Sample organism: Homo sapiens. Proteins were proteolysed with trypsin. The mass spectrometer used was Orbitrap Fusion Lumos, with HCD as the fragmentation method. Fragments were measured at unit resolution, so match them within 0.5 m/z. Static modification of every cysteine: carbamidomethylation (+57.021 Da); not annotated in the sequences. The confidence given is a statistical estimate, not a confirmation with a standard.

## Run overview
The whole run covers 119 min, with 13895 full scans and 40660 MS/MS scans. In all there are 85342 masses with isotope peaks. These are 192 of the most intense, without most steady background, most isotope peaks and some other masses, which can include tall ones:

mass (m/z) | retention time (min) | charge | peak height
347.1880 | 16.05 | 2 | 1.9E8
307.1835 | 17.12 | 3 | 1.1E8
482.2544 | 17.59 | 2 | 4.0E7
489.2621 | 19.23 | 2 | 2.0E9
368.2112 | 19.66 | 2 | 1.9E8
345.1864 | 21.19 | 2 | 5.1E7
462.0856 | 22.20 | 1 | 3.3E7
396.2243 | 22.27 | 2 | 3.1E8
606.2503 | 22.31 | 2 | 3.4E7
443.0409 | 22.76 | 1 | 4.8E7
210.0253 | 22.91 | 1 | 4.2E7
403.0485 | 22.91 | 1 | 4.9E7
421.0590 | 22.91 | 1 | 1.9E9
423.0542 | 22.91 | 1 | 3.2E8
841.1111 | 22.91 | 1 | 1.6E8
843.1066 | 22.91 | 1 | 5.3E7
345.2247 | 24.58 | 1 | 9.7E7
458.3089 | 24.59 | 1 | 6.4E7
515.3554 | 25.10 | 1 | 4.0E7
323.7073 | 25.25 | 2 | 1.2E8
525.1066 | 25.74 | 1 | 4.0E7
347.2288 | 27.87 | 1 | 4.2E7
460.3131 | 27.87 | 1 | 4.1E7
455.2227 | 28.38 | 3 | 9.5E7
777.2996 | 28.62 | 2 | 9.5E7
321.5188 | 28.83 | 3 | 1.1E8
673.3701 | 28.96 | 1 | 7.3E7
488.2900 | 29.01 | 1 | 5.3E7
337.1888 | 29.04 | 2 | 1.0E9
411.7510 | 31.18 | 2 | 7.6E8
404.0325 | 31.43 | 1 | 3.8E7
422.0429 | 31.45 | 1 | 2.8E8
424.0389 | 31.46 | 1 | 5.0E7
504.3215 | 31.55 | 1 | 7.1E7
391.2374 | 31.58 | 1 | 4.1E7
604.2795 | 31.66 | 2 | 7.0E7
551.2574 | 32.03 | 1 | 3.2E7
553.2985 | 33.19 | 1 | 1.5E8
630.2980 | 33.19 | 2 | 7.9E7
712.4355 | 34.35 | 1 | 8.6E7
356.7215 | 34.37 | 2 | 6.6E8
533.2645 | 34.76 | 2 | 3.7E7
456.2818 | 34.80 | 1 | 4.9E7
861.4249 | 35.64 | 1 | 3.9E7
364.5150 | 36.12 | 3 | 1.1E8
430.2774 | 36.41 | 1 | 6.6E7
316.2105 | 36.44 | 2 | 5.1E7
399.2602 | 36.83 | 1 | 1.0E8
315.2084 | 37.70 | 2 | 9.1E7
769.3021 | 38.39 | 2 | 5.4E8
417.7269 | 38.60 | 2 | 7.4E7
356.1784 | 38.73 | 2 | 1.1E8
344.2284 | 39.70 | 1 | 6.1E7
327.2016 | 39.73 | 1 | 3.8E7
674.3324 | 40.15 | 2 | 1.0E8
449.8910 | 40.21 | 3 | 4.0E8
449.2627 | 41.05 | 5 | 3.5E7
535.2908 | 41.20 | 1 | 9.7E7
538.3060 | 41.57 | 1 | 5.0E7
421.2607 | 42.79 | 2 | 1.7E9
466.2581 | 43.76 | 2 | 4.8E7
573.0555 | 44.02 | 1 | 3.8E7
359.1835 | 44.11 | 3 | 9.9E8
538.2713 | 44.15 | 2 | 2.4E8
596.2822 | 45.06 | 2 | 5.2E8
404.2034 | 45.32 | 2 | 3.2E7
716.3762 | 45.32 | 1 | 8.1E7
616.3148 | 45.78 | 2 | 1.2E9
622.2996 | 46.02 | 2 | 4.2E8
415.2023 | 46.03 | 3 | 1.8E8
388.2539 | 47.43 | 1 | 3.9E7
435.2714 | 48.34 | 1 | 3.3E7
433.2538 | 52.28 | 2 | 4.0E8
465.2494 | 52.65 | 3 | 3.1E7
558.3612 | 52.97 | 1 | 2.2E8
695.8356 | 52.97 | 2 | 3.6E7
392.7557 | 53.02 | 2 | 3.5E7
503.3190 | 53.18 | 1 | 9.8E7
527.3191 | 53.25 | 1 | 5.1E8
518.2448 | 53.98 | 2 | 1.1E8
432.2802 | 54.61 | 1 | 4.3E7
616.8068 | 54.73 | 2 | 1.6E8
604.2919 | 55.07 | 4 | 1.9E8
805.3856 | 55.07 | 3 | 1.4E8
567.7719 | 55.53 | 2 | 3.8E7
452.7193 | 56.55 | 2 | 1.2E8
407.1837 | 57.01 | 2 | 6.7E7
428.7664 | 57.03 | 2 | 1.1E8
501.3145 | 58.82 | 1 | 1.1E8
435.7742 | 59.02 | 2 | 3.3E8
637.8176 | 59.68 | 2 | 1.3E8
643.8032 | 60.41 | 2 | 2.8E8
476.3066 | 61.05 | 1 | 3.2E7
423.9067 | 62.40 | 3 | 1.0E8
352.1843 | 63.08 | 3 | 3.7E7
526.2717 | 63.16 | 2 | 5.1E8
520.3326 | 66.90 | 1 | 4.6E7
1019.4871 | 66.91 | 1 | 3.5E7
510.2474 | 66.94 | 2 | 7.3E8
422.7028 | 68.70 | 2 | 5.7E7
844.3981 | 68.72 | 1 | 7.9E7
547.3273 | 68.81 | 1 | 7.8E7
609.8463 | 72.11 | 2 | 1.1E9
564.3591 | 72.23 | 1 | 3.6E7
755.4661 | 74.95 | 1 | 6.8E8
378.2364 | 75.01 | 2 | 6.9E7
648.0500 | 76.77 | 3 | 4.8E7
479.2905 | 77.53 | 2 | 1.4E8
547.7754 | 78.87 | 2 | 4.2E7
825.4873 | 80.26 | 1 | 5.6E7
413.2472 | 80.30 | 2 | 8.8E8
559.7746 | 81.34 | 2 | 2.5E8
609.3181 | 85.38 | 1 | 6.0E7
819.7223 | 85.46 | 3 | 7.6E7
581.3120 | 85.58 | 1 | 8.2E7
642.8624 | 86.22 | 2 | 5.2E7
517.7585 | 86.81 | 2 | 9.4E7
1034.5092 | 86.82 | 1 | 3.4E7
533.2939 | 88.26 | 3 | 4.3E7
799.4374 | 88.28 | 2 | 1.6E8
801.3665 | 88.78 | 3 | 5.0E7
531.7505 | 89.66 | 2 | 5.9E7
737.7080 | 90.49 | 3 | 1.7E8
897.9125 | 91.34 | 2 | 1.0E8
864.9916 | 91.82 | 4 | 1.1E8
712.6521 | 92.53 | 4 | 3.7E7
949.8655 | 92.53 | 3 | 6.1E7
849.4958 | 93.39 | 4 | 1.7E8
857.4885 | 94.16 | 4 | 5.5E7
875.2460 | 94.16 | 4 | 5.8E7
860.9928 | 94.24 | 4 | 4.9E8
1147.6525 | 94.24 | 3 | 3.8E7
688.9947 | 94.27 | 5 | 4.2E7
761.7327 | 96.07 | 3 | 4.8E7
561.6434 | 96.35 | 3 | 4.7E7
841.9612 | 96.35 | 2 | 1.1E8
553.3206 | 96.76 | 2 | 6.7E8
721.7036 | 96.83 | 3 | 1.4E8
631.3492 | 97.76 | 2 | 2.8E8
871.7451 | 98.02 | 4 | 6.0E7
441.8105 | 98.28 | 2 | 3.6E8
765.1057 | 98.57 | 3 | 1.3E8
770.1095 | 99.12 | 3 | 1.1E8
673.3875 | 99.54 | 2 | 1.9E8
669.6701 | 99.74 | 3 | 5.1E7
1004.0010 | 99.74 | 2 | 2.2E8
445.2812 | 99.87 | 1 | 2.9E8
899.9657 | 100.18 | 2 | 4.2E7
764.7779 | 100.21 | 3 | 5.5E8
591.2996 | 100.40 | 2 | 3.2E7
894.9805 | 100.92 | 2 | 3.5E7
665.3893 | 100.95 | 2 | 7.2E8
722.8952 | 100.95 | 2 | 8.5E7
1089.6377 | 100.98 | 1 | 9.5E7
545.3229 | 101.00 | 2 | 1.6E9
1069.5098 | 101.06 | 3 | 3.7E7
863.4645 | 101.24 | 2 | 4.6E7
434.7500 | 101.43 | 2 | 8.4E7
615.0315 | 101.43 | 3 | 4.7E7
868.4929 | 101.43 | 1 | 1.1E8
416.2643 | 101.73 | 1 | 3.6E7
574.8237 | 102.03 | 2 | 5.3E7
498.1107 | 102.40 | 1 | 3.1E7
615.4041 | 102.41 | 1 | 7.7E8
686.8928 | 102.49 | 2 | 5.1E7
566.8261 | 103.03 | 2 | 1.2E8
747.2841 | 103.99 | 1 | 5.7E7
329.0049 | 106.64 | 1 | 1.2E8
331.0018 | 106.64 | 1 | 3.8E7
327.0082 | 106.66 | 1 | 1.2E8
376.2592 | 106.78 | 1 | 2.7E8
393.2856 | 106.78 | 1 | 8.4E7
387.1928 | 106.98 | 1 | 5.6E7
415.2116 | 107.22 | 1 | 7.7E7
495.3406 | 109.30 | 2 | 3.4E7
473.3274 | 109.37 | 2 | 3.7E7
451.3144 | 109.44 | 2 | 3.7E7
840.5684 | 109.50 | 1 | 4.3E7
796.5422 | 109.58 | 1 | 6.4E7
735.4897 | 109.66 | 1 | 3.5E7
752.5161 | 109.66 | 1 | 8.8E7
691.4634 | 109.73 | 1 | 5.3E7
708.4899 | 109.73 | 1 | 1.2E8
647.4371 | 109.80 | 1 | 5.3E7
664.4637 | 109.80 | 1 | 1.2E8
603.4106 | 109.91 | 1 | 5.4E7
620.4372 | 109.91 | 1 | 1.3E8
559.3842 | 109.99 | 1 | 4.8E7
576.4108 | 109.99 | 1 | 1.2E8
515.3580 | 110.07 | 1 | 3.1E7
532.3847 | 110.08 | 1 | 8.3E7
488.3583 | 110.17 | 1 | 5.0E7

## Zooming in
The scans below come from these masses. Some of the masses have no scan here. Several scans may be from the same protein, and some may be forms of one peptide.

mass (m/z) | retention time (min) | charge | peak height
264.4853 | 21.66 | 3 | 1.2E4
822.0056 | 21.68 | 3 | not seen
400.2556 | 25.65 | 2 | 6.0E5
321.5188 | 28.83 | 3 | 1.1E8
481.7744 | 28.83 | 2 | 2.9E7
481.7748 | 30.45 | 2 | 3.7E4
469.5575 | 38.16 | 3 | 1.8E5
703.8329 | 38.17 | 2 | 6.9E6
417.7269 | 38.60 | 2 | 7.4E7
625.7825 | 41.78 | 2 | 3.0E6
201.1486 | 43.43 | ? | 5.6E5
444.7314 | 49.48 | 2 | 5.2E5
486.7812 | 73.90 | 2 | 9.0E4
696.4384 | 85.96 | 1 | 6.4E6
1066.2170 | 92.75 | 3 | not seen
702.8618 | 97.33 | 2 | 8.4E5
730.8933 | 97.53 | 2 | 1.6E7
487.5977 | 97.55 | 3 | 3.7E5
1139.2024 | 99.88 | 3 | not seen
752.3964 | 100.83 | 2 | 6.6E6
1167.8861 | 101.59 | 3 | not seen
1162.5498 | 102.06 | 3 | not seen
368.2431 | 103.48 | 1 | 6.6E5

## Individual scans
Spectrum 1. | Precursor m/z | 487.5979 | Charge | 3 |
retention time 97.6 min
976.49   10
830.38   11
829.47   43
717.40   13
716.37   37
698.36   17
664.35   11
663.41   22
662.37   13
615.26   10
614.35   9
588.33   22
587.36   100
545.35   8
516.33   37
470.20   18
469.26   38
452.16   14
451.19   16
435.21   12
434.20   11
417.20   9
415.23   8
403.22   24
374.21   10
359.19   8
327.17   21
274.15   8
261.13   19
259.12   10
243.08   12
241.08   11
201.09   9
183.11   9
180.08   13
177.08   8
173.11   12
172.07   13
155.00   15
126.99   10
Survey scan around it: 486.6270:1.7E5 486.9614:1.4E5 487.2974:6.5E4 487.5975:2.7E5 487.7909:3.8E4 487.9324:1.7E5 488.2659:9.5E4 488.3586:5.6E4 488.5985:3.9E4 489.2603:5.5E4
Best hit: GNSIIM(ox)LEALERV (very strong)
Source protein: Small nuclear ribonucleoprotein G (SNRPG, P62308) (or a close relative)
Peaks accounted for: b2-17 = 155.00 | b2 = 172.07 | b3-18 = 241.08 | b3 = 259.12 | y2 = 274.15 | y6^2 = 359.19 | y3 = 403.22 | y7^2 = 415.23 | y4 = 516.33 | y9^2 = 545.35 | y5 = 587.36 | y5 isotope = 588.33 | b6-17 = 615.26 | b12-18^2 = 663.41 | y6-18 = 698.36 | y6 = 716.37 | y6 isotope = 717.40 | y7 = 829.47 | y7 isotope = 830.38 | y8 = 976.49

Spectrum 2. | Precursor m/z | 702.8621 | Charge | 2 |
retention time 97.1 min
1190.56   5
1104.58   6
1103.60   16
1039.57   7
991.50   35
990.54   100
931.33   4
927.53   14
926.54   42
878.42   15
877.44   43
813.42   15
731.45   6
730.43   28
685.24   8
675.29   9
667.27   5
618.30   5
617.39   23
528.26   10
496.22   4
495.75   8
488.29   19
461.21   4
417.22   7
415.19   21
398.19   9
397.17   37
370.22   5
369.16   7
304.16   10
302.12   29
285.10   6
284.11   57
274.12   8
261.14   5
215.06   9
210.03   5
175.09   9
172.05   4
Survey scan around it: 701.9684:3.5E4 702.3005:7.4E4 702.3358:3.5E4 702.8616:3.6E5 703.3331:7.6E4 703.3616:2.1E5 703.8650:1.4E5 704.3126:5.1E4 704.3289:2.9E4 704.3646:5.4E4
Best hit: (carb)-GNSIIM(ox)LEALER (strong)
Source protein: Small nuclear ribonucleoprotein G (SNRPG, P62308) (or a close relative)
Peaks accounted for: y1 = 175.09 | b2 = 215.06 | a3 = 274.12 | b3-18 = 284.11 | b3 = 302.12 | y2 = 304.16 | b4-18 = 397.17 | b4 = 415.19 | y3 = 417.22 | y4 = 488.29 | y8^2 = 495.75 | b5 = 528.26 | y5 = 617.39 | y5 isotope = 618.30 | b6 = 675.29 | y6 = 730.43 | y6 isotope = 731.45 | y7 = 877.44 | y7 isotope = 878.42 | y8 = 990.54 | y8 isotope = 991.50 | y9 = 1103.60 | y9 isotope = 1104.58 | y10 = 1190.56

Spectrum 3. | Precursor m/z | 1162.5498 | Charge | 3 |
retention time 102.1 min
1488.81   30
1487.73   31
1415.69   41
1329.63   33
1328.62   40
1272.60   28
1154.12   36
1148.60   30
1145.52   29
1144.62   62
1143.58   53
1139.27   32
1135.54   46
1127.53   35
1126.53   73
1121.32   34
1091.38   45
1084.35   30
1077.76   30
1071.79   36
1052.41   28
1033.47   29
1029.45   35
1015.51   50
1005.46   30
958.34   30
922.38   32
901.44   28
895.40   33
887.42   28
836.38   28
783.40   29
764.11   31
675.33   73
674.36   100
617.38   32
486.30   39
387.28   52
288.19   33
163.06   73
Best hit: GFDPFMNLVIDECVEMATSGQQNNIGMVVIR selected as M+1 (moderate)
Source protein: Small nuclear ribonucleoprotein G (SNRPG, P62308), if the peptide is right
Peaks accounted for: y2 = 288.19 | y3 = 387.28 | y4 = 486.30 | y5 = 617.38 | y6 = 674.36 | y8 = 901.44 | b8 = 922.38 | y9 = 1015.51 | y10-17 = 1126.53 | y10-17 isotope = 1127.53 | y10 = 1143.58 | y12 = 1328.62 | y12 isotope = 1329.63 | y13 = 1415.69

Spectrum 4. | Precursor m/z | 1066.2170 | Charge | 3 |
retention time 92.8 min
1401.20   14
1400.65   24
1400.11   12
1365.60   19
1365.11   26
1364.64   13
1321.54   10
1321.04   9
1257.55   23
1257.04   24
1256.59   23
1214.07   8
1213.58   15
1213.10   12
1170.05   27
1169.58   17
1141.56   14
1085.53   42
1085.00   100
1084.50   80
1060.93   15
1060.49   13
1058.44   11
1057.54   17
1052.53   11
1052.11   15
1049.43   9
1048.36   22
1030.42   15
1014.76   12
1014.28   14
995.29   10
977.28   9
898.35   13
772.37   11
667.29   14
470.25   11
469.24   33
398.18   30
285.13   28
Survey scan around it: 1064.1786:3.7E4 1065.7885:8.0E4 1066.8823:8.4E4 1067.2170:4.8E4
Best hit: (carb)-IQIASESSGIPERPCVLTGTPESIEQAKR (weak)
Source protein: Far upstream element-binding protein 3 (FUBP3, Q96I24), if the peptide is right
Peaks accounted for: b2 = 285.13 | b3 = 398.18 | b4 = 469.24 | b4 isotope = 470.25 | b6-18 = 667.29 | b7 = 772.37 | b9-18 = 898.35 | y28^3 = 1014.28 | y9 = 1057.54 | y9 isotope = 1058.44 | precursor-18^3 = 1060.49 | y19^2 = 1085.00 | y10-17 or y20^2 = 1141.56 | y21^2 = 1170.05 | y22^2 = 1213.58 | y23^2 = 1257.04 | y24^2 = 1321.54 | y25^2 = 1365.11 | y26^2 = 1400.65

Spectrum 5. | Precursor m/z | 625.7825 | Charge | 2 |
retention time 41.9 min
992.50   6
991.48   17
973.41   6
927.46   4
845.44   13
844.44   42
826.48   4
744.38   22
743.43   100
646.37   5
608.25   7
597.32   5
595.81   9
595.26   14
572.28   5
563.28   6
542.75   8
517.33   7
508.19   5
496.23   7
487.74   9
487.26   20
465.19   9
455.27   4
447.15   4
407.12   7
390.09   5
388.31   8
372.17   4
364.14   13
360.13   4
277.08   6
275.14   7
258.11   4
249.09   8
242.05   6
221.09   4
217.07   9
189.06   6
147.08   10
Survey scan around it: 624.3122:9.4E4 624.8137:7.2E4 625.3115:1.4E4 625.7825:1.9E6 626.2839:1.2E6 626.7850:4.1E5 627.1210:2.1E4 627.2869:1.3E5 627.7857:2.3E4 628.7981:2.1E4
Best hit: (carb)-SEM(ox)TPEELQK (moderate)
Source protein: Small nuclear ribonucleoprotein Sm D2 (SNRPD2, P62316), if the peptide is right
Peaks accounted for: y1 = 147.08 | b2-18 = 242.05 | y2-17 = 258.11 | y2 = 275.14 | y6^2 = 372.17 | y3 = 388.31 | b3-17 = 390.09 | b3 = 407.12 | y8-18^2 = 487.26 | y8^2 = 496.23 | b4 = 508.19 | y4 = 517.33 | y5 = 646.37 | y6 = 743.43 | y6 isotope = 744.38 | y7-18 = 826.48 | y7 = 844.44 | y7 isotope = 845.44 | y8-18 = 973.41 | y8 = 991.48 | y8 isotope = 992.50

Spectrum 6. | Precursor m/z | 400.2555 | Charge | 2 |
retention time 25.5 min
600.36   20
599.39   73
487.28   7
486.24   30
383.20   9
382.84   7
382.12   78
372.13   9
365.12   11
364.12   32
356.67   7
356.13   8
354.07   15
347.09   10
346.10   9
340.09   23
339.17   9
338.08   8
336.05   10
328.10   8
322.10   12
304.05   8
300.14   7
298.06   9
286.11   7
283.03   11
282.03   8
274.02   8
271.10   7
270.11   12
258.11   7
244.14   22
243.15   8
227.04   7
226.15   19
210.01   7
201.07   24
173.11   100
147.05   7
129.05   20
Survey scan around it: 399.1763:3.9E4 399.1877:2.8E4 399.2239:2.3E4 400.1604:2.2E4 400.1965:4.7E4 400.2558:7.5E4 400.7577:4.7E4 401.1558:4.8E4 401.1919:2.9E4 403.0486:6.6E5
Best hit: SLLNKPK (very strong)
Source protein: Small nuclear ribonucleoprotein Sm D2 (SNRPD2, P62316)
Peaks accounted for: y1-18 = 129.05 | y1 = 147.05 | a2 = 173.11 | b2 = 201.07 | y2-18 = 226.15 | y2 = 244.14 | a3 = 286.11 | y5^2 = 300.14 | y6^2 = 356.67 | y3 = 372.13 | y4 = 486.24 | y4 isotope = 487.28 | y5 = 599.39 | y5 isotope = 600.36

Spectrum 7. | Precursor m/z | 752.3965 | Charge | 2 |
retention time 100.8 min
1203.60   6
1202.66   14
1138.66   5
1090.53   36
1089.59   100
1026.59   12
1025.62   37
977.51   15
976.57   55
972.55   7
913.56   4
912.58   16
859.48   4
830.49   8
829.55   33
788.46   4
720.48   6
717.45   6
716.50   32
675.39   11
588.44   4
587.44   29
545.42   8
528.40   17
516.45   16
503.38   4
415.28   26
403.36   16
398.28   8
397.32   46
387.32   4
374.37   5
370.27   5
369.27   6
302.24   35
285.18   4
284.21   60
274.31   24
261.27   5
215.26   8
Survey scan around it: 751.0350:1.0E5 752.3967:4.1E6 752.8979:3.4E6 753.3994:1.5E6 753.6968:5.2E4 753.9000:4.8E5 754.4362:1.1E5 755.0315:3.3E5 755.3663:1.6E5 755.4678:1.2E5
Against scan 1, this peptide measures about 43.01 Da heavier. Recurring here: that scan's y2, y3, y4, y5, y6, y7, y8 and y9^2. Shifted by that mass: scan 1's b2 to 215.26, b3 to 302.24.
Best hit: (carb)-GNSIIM(ox)LEALERV (moderate)
Source protein: Small nuclear ribonucleoprotein G (SNRPG, P62308) (or a close relative), if the peptide is right
Peaks accounted for: b2 = 215.26 | y2 = 274.31 | b3-18 = 284.21 | b3 = 302.24 | a4 = 387.32 | b4-18 = 397.32 | y3 = 403.36 | b4 = 415.28 | y4 = 516.45 | b5 = 528.40 | y9^2 = 545.42 | y5 = 587.44 | y5 isotope = 588.44 | b6 = 675.39 | y6 = 716.50 | y6 isotope = 717.45 | b7 = 788.46 | y7 = 829.55 | y7 isotope = 830.49 | y8 = 976.57 | y8 isotope = 977.51 | y9 = 1089.59 | y9 isotope = 1090.53 | y10 or a11 = 1202.66

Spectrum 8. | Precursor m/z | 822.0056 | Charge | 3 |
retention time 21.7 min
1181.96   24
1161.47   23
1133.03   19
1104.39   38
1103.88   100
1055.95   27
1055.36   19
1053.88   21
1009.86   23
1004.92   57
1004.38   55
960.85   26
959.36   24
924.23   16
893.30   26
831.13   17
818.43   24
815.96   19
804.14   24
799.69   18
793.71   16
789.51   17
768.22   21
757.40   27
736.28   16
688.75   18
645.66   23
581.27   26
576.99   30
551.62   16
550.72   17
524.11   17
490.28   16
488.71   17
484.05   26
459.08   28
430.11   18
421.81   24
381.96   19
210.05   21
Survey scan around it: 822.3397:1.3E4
Best hit: TGVTSTS(ph)DSEEEGDDQEGEKKR (moderate) or TGVTSTSDS(ph)EEEGDDQEGEKKR (very weak) or TGVTST(ph)SDSEEEGDDQEGEKKR (very weak)
Source protein: PC4 and SFRS1-interacting protein (PSIP1, O75475)
Peaks accounted for (first sequence): y10^2 = 581.27 | y11^2 = 645.66 | precursor-98^3 = 789.51 | precursor-18^3 = 815.96 | y14^2 or b9-98 = 818.43 | b17^2 = 924.23 | y16^2 = 959.36 | y17-98^2 = 960.85 | y18-98^2 = 1004.92 | y17^2 = 1009.86 | y18^2 = 1053.88 | y19^2 = 1103.88 | y21-98^2 = 1133.03 | y10 = 1161.47 | y21^2 = 1181.96

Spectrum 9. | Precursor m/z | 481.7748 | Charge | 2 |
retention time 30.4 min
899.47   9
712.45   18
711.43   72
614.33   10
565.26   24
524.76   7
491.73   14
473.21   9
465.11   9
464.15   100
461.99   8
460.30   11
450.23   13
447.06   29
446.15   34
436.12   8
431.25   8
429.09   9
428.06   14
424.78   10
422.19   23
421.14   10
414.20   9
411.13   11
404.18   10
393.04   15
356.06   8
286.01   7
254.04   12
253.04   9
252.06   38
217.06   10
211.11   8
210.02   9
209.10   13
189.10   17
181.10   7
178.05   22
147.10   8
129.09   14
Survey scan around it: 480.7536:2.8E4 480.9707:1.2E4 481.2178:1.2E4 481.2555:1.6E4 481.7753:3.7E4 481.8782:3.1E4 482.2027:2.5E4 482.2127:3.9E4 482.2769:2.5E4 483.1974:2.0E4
Best hit: (carb)-AHPPELKK (strong)
Source protein: Small nuclear ribonucleoprotein G (SNRPG, P62308) (or a close relative)
Peaks accounted for: y1-18 = 129.09 | y1 = 147.10 | b2 = 252.06 | y7^2 = 424.78 | b4-18 = 428.06 | b4 = 446.15 | y5 = 614.33 | y6 = 711.43 | y6 isotope = 712.45

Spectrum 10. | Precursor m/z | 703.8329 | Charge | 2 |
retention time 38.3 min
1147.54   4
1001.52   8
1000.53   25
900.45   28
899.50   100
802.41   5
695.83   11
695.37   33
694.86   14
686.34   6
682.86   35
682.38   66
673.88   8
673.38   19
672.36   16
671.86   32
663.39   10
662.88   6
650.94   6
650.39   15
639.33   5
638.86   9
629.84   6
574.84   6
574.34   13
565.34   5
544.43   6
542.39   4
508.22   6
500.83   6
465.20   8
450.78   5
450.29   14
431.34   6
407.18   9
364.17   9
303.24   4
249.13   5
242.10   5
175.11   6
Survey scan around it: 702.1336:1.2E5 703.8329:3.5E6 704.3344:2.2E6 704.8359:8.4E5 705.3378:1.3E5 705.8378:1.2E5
Best hit: (carb)-SEM(ox)TPEELQKR (strong)
Source protein: Small nuclear ribonucleoprotein Sm D2 (SNRPD2, P62316)
Peaks accounted for: y1 = 175.11 | b2-18 = 242.10 | y2 = 303.24 | b3 = 407.18 | y3 = 431.34 | y7^2 = 450.29 | y8^2 = 500.83 | b4 = 508.22 | y4 = 544.43 | y9-18^2 = 565.34 | y9^2 = 574.34 | y10-18^2 = 629.84 | y10^2 = 638.86 | y5 = 673.38 | precursor-18^2 = 694.86 | y6 = 802.41 | y7 = 899.50 | y7 isotope = 900.45 | y8 = 1000.53 | y8 isotope = 1001.52 | y9 = 1147.54

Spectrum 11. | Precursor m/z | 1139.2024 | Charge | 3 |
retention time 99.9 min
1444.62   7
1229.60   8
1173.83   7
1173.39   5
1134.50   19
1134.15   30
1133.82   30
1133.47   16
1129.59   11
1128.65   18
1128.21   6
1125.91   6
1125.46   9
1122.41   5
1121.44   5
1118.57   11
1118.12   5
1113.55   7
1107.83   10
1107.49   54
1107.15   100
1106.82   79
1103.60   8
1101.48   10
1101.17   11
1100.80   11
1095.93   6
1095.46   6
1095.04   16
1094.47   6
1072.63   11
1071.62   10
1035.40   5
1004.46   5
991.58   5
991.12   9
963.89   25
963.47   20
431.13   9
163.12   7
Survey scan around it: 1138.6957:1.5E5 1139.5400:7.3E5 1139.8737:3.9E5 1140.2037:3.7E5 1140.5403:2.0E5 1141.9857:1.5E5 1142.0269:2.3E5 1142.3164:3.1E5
Best hit: S(ph)EMTPEELQKREEEEFNTGPLSVLTQSVK (weak) or SEMT(ph)PEELQKREEEEFNTGPLSVLTQSVK (very weak)
Source protein: Small nuclear ribonucleoprotein Sm D2 (SNRPD2, P62316), if the peptide is right
Peaks accounted for (first sequence): b4-98 = 431.13 | b15^2 = 963.89 | y18^2 = 1004.46 | y10 = 1071.62 | b18-98^2 = 1095.46 | precursor-98^3 = 1106.82 | b9-18 = 1107.49 | b9 = 1125.46 | y11 = 1128.65 | y11 isotope = 1129.59 | precursor-18^3 = 1133.47 | b19^2 = 1173.39 | y25^2 = 1444.62

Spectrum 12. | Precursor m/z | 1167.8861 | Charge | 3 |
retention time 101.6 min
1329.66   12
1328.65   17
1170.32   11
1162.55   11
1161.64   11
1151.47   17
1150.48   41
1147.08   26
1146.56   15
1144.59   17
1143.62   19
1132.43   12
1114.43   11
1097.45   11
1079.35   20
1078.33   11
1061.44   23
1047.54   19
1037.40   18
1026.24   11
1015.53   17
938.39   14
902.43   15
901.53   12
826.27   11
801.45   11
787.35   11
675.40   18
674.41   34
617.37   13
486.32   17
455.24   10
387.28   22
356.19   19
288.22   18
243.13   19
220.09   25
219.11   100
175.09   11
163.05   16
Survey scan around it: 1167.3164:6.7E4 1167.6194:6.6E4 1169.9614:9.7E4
Best hit: GFDPFM(ox)NLVIDECVEMATSGQQNNIGMVVIR selected as M+1 (strong)
Source protein: Small nuclear ribonucleoprotein G (SNRPG, P62308)
Peaks accounted for: y1 = 175.09 | y2 = 288.22 | b6^2 = 356.19 | y3 = 387.28 | y4 = 486.32 | y5 = 617.37 | y6 = 674.41 | y6 isotope = 675.40 | y7 = 787.35 | y8 = 901.53 | b8 = 938.39 | y9 = 1015.53 | b9 = 1037.40 | y10 = 1143.62 | y10 isotope = 1144.59 | b10 = 1150.48 | b10 isotope = 1151.47 | precursor-18^3 = 1161.64 | y12 = 1328.65 | y12 isotope = 1329.66

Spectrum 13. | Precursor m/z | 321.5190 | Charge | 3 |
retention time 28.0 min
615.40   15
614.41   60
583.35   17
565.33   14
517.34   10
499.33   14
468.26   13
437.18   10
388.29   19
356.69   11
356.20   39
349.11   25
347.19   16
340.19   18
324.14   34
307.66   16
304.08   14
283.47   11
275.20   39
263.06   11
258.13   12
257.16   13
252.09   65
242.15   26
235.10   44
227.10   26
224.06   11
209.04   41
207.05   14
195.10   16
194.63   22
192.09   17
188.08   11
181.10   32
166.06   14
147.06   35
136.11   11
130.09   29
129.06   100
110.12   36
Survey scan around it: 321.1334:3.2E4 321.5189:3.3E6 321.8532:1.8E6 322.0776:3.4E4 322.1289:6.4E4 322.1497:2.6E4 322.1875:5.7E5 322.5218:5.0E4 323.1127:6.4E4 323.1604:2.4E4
Same neutral mass as scan 9, at another charge, but 2 min earlier. Shared peaks include that scan's b2, y1 and y5.
Best hit: (carb)-AHPPELKK (strong)
Source protein: Small nuclear ribonucleoprotein G (SNRPG, P62308) (or a close relative)
Peaks accounted for: immonium H = 110.12 | y1-18 = 129.06 | y1 = 147.06 | y3^2 = 194.63 | a2 or b4^2 = 224.06 | b2 = 252.09 | y2-18 = 257.16 | y2 = 275.20 | y5^2 = 307.66 | b3 = 349.11 | y6^2 = 356.20 | y3 = 388.29 | y4-18 = 499.33 | y4 = 517.34 | y5 = 614.41 | y5 isotope = 615.40

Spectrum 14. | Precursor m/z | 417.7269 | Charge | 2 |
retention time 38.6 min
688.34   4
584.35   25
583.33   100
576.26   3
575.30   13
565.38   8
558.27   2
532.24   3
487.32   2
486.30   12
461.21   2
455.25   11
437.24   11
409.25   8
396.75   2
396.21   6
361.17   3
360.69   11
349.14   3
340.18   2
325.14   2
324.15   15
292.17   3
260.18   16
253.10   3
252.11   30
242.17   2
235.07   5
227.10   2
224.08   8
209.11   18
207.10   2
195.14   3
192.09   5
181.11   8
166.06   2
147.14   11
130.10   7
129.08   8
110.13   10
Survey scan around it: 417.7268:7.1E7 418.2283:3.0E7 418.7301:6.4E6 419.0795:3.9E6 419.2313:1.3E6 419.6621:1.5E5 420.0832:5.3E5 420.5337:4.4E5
Against scan 9, this peptide measures about 128.10 Da lighter. The peaks in common include that scan's b2 and y1. Moved by the same mass, divided by the ion's charge: scan 9's y5 to 486.30 (y4 here), y6 to 583.33 (y5 here), y7^2 to 360.69 (y6^2 here).
Best hit: (carb)-AHPPELK (strong)
Source protein: Small nuclear ribonucleoprotein G (SNRPG, P62308) (or a close relative)
Peaks accounted for: immonium H = 110.13 | y1-18 = 129.08 | y1 = 147.14 | a2 = 224.08 | y2-18 = 242.17 | b2 = 252.11 | y2 = 260.18 | y5^2 = 292.17 | b3 = 349.14 | y6^2 = 360.69 | y4 = 486.30 | y4 isotope = 487.32 | b5-17 = 558.27 | y5-18 = 565.38 | b5 = 575.30 | b5 isotope = 576.26 | y5 = 583.33 | y5 isotope = 584.35 | b6 = 688.34

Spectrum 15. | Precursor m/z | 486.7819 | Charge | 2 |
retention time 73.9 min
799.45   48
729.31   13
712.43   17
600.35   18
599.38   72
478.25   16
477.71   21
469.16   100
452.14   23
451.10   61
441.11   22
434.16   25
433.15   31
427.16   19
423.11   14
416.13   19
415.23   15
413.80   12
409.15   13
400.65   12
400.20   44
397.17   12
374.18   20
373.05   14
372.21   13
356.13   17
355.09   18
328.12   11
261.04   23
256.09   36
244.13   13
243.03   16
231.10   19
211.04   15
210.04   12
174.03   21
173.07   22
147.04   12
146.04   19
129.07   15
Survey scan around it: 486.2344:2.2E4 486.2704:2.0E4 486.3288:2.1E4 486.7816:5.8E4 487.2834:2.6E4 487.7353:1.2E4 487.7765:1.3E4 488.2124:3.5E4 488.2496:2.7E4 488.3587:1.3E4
Relative to scan 6, the neutral mass is about 173.05 Da heavier. Recurring here: scan 6's y1, y2, y3 and y5. Shifted by that mass: scan 6's b2 to 374.18 (b3 here).
Best hit: (ac)-MSLLNKPK (very strong)
Source protein: Small nuclear ribonucleoprotein Sm D2 (SNRPD2, P62316)
Peaks accounted for: y1-18 = 129.07 | a1 = 146.04 | y1 = 147.04 | b1 = 174.03 | b2-18 = 243.03 | y2 = 244.13 | b2 = 261.04 | y3 = 372.21 | b3 = 374.18 | y7^2 = 400.20 | b7^2 = 413.80 | b4-18 or y4-17 = 469.16 | precursor-18^2 = 477.71 | y5 = 599.38 | y5 isotope = 600.35 | y6 = 712.43 | b6 = 729.31 | y7 = 799.45

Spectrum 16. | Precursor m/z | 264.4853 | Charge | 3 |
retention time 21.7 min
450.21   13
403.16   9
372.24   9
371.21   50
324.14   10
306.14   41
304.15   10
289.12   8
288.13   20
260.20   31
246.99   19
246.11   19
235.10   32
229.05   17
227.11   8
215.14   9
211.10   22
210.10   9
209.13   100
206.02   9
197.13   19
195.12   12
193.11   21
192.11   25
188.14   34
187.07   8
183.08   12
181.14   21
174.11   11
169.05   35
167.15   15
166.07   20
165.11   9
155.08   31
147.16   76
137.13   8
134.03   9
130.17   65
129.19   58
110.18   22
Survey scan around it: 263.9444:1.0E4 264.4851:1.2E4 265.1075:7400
Relative to scan 14, the neutral mass is about 43.01 Da lighter. Shared peaks include scan 14's y1 and y2. Moved by the same mass: scan 14's b2 to 209.13, b3 to 306.14.
Best hit: AHPPELK (strong)
Source protein: Small nuclear ribonucleoprotein G (SNRPG, P62308) (or a close relative)
Peaks accounted for: immonium H = 110.18 | y1-18 = 129.19 | y1 = 147.16 | a2 = 181.14 | b2 = 209.13 | y2 = 260.20 | b3-18 = 288.13 | b3 = 306.14 | b4 = 403.16

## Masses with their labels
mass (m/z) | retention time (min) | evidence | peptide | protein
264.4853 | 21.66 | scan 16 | AHPPELK | SNRPG (or a close relative)
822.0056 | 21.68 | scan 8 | TGVTSTS(ph)DSEEEGDDQEGEKKR (site uncertain) | PSIP1
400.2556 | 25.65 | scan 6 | SLLNKPK | SNRPD2
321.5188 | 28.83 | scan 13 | (carb)-AHPPELKK | SNRPG (or a close relative)
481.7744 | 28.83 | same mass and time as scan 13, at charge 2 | (carb)-AHPPELKK | SNRPG (or a close relative)
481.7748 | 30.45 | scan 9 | (carb)-AHPPELKK | SNRPG (or a close relative)
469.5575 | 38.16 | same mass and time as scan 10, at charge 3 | (carb)-SEM(ox)TPEELQKR | SNRPD2
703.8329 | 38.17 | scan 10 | (carb)-SEM(ox)TPEELQKR | SNRPD2
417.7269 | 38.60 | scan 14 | (carb)-AHPPELK | SNRPG (or a close relative)
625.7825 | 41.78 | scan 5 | (carb)-SEM(ox)TPEELQK (uncertain) | SNRPD2, if the peptide is right
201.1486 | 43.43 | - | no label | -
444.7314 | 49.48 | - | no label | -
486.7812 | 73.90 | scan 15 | (ac)-MSLLNKPK | SNRPD2
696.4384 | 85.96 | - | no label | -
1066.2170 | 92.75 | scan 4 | (carb)-IQIASESSGIPERPCVLTGTPESIEQAKR (only a guess) | FUBP3, if the peptide is right
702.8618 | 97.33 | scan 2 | (carb)-GNSIIM(ox)LEALER | SNRPG (or a close relative)
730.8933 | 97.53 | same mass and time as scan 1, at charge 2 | GNSIIM(ox)LEALERV | SNRPG (or a close relative)
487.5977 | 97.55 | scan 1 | GNSIIM(ox)LEALERV | SNRPG (or a close relative)
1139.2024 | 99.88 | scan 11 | S(ph)EMTPEELQKREEEEFNTGPLSVLTQSVK (only a guess) | SNRPD2, if the peptide is right
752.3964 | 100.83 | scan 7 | (carb)-GNSIIM(ox)LEALERV (uncertain) | SNRPG (or a close relative), if the peptide is right
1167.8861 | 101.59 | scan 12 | GFDPFM(ox)NLVIDECVEMATSGQQNNIGMVVIR selected as M+1 | SNRPG
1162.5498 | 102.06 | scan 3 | GFDPFMNLVIDECVEMATSGQQNNIGMVVIR selected as M+1 (uncertain) | SNRPG, if the peptide is right
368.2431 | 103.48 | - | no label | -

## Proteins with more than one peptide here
- Scans 1, 2, 9, 12, 13, 14 and 16: 5 peptides of Small nuclear ribonucleoprotein G (SNRPG, P62308). These scans cover residues 4-11 and 33-76 of its 76 residues. 4 of the peptides could also come from a close relative. Scans 3 and 7 may belong here too.
- Scans 6, 10 and 15: 3 peptides of Small nuclear ribonucleoprotein Sm D2 (SNRPD2, P62316). These scans cover residues 1-19 of its 118 residues. Scans 5 and 11 may belong here too.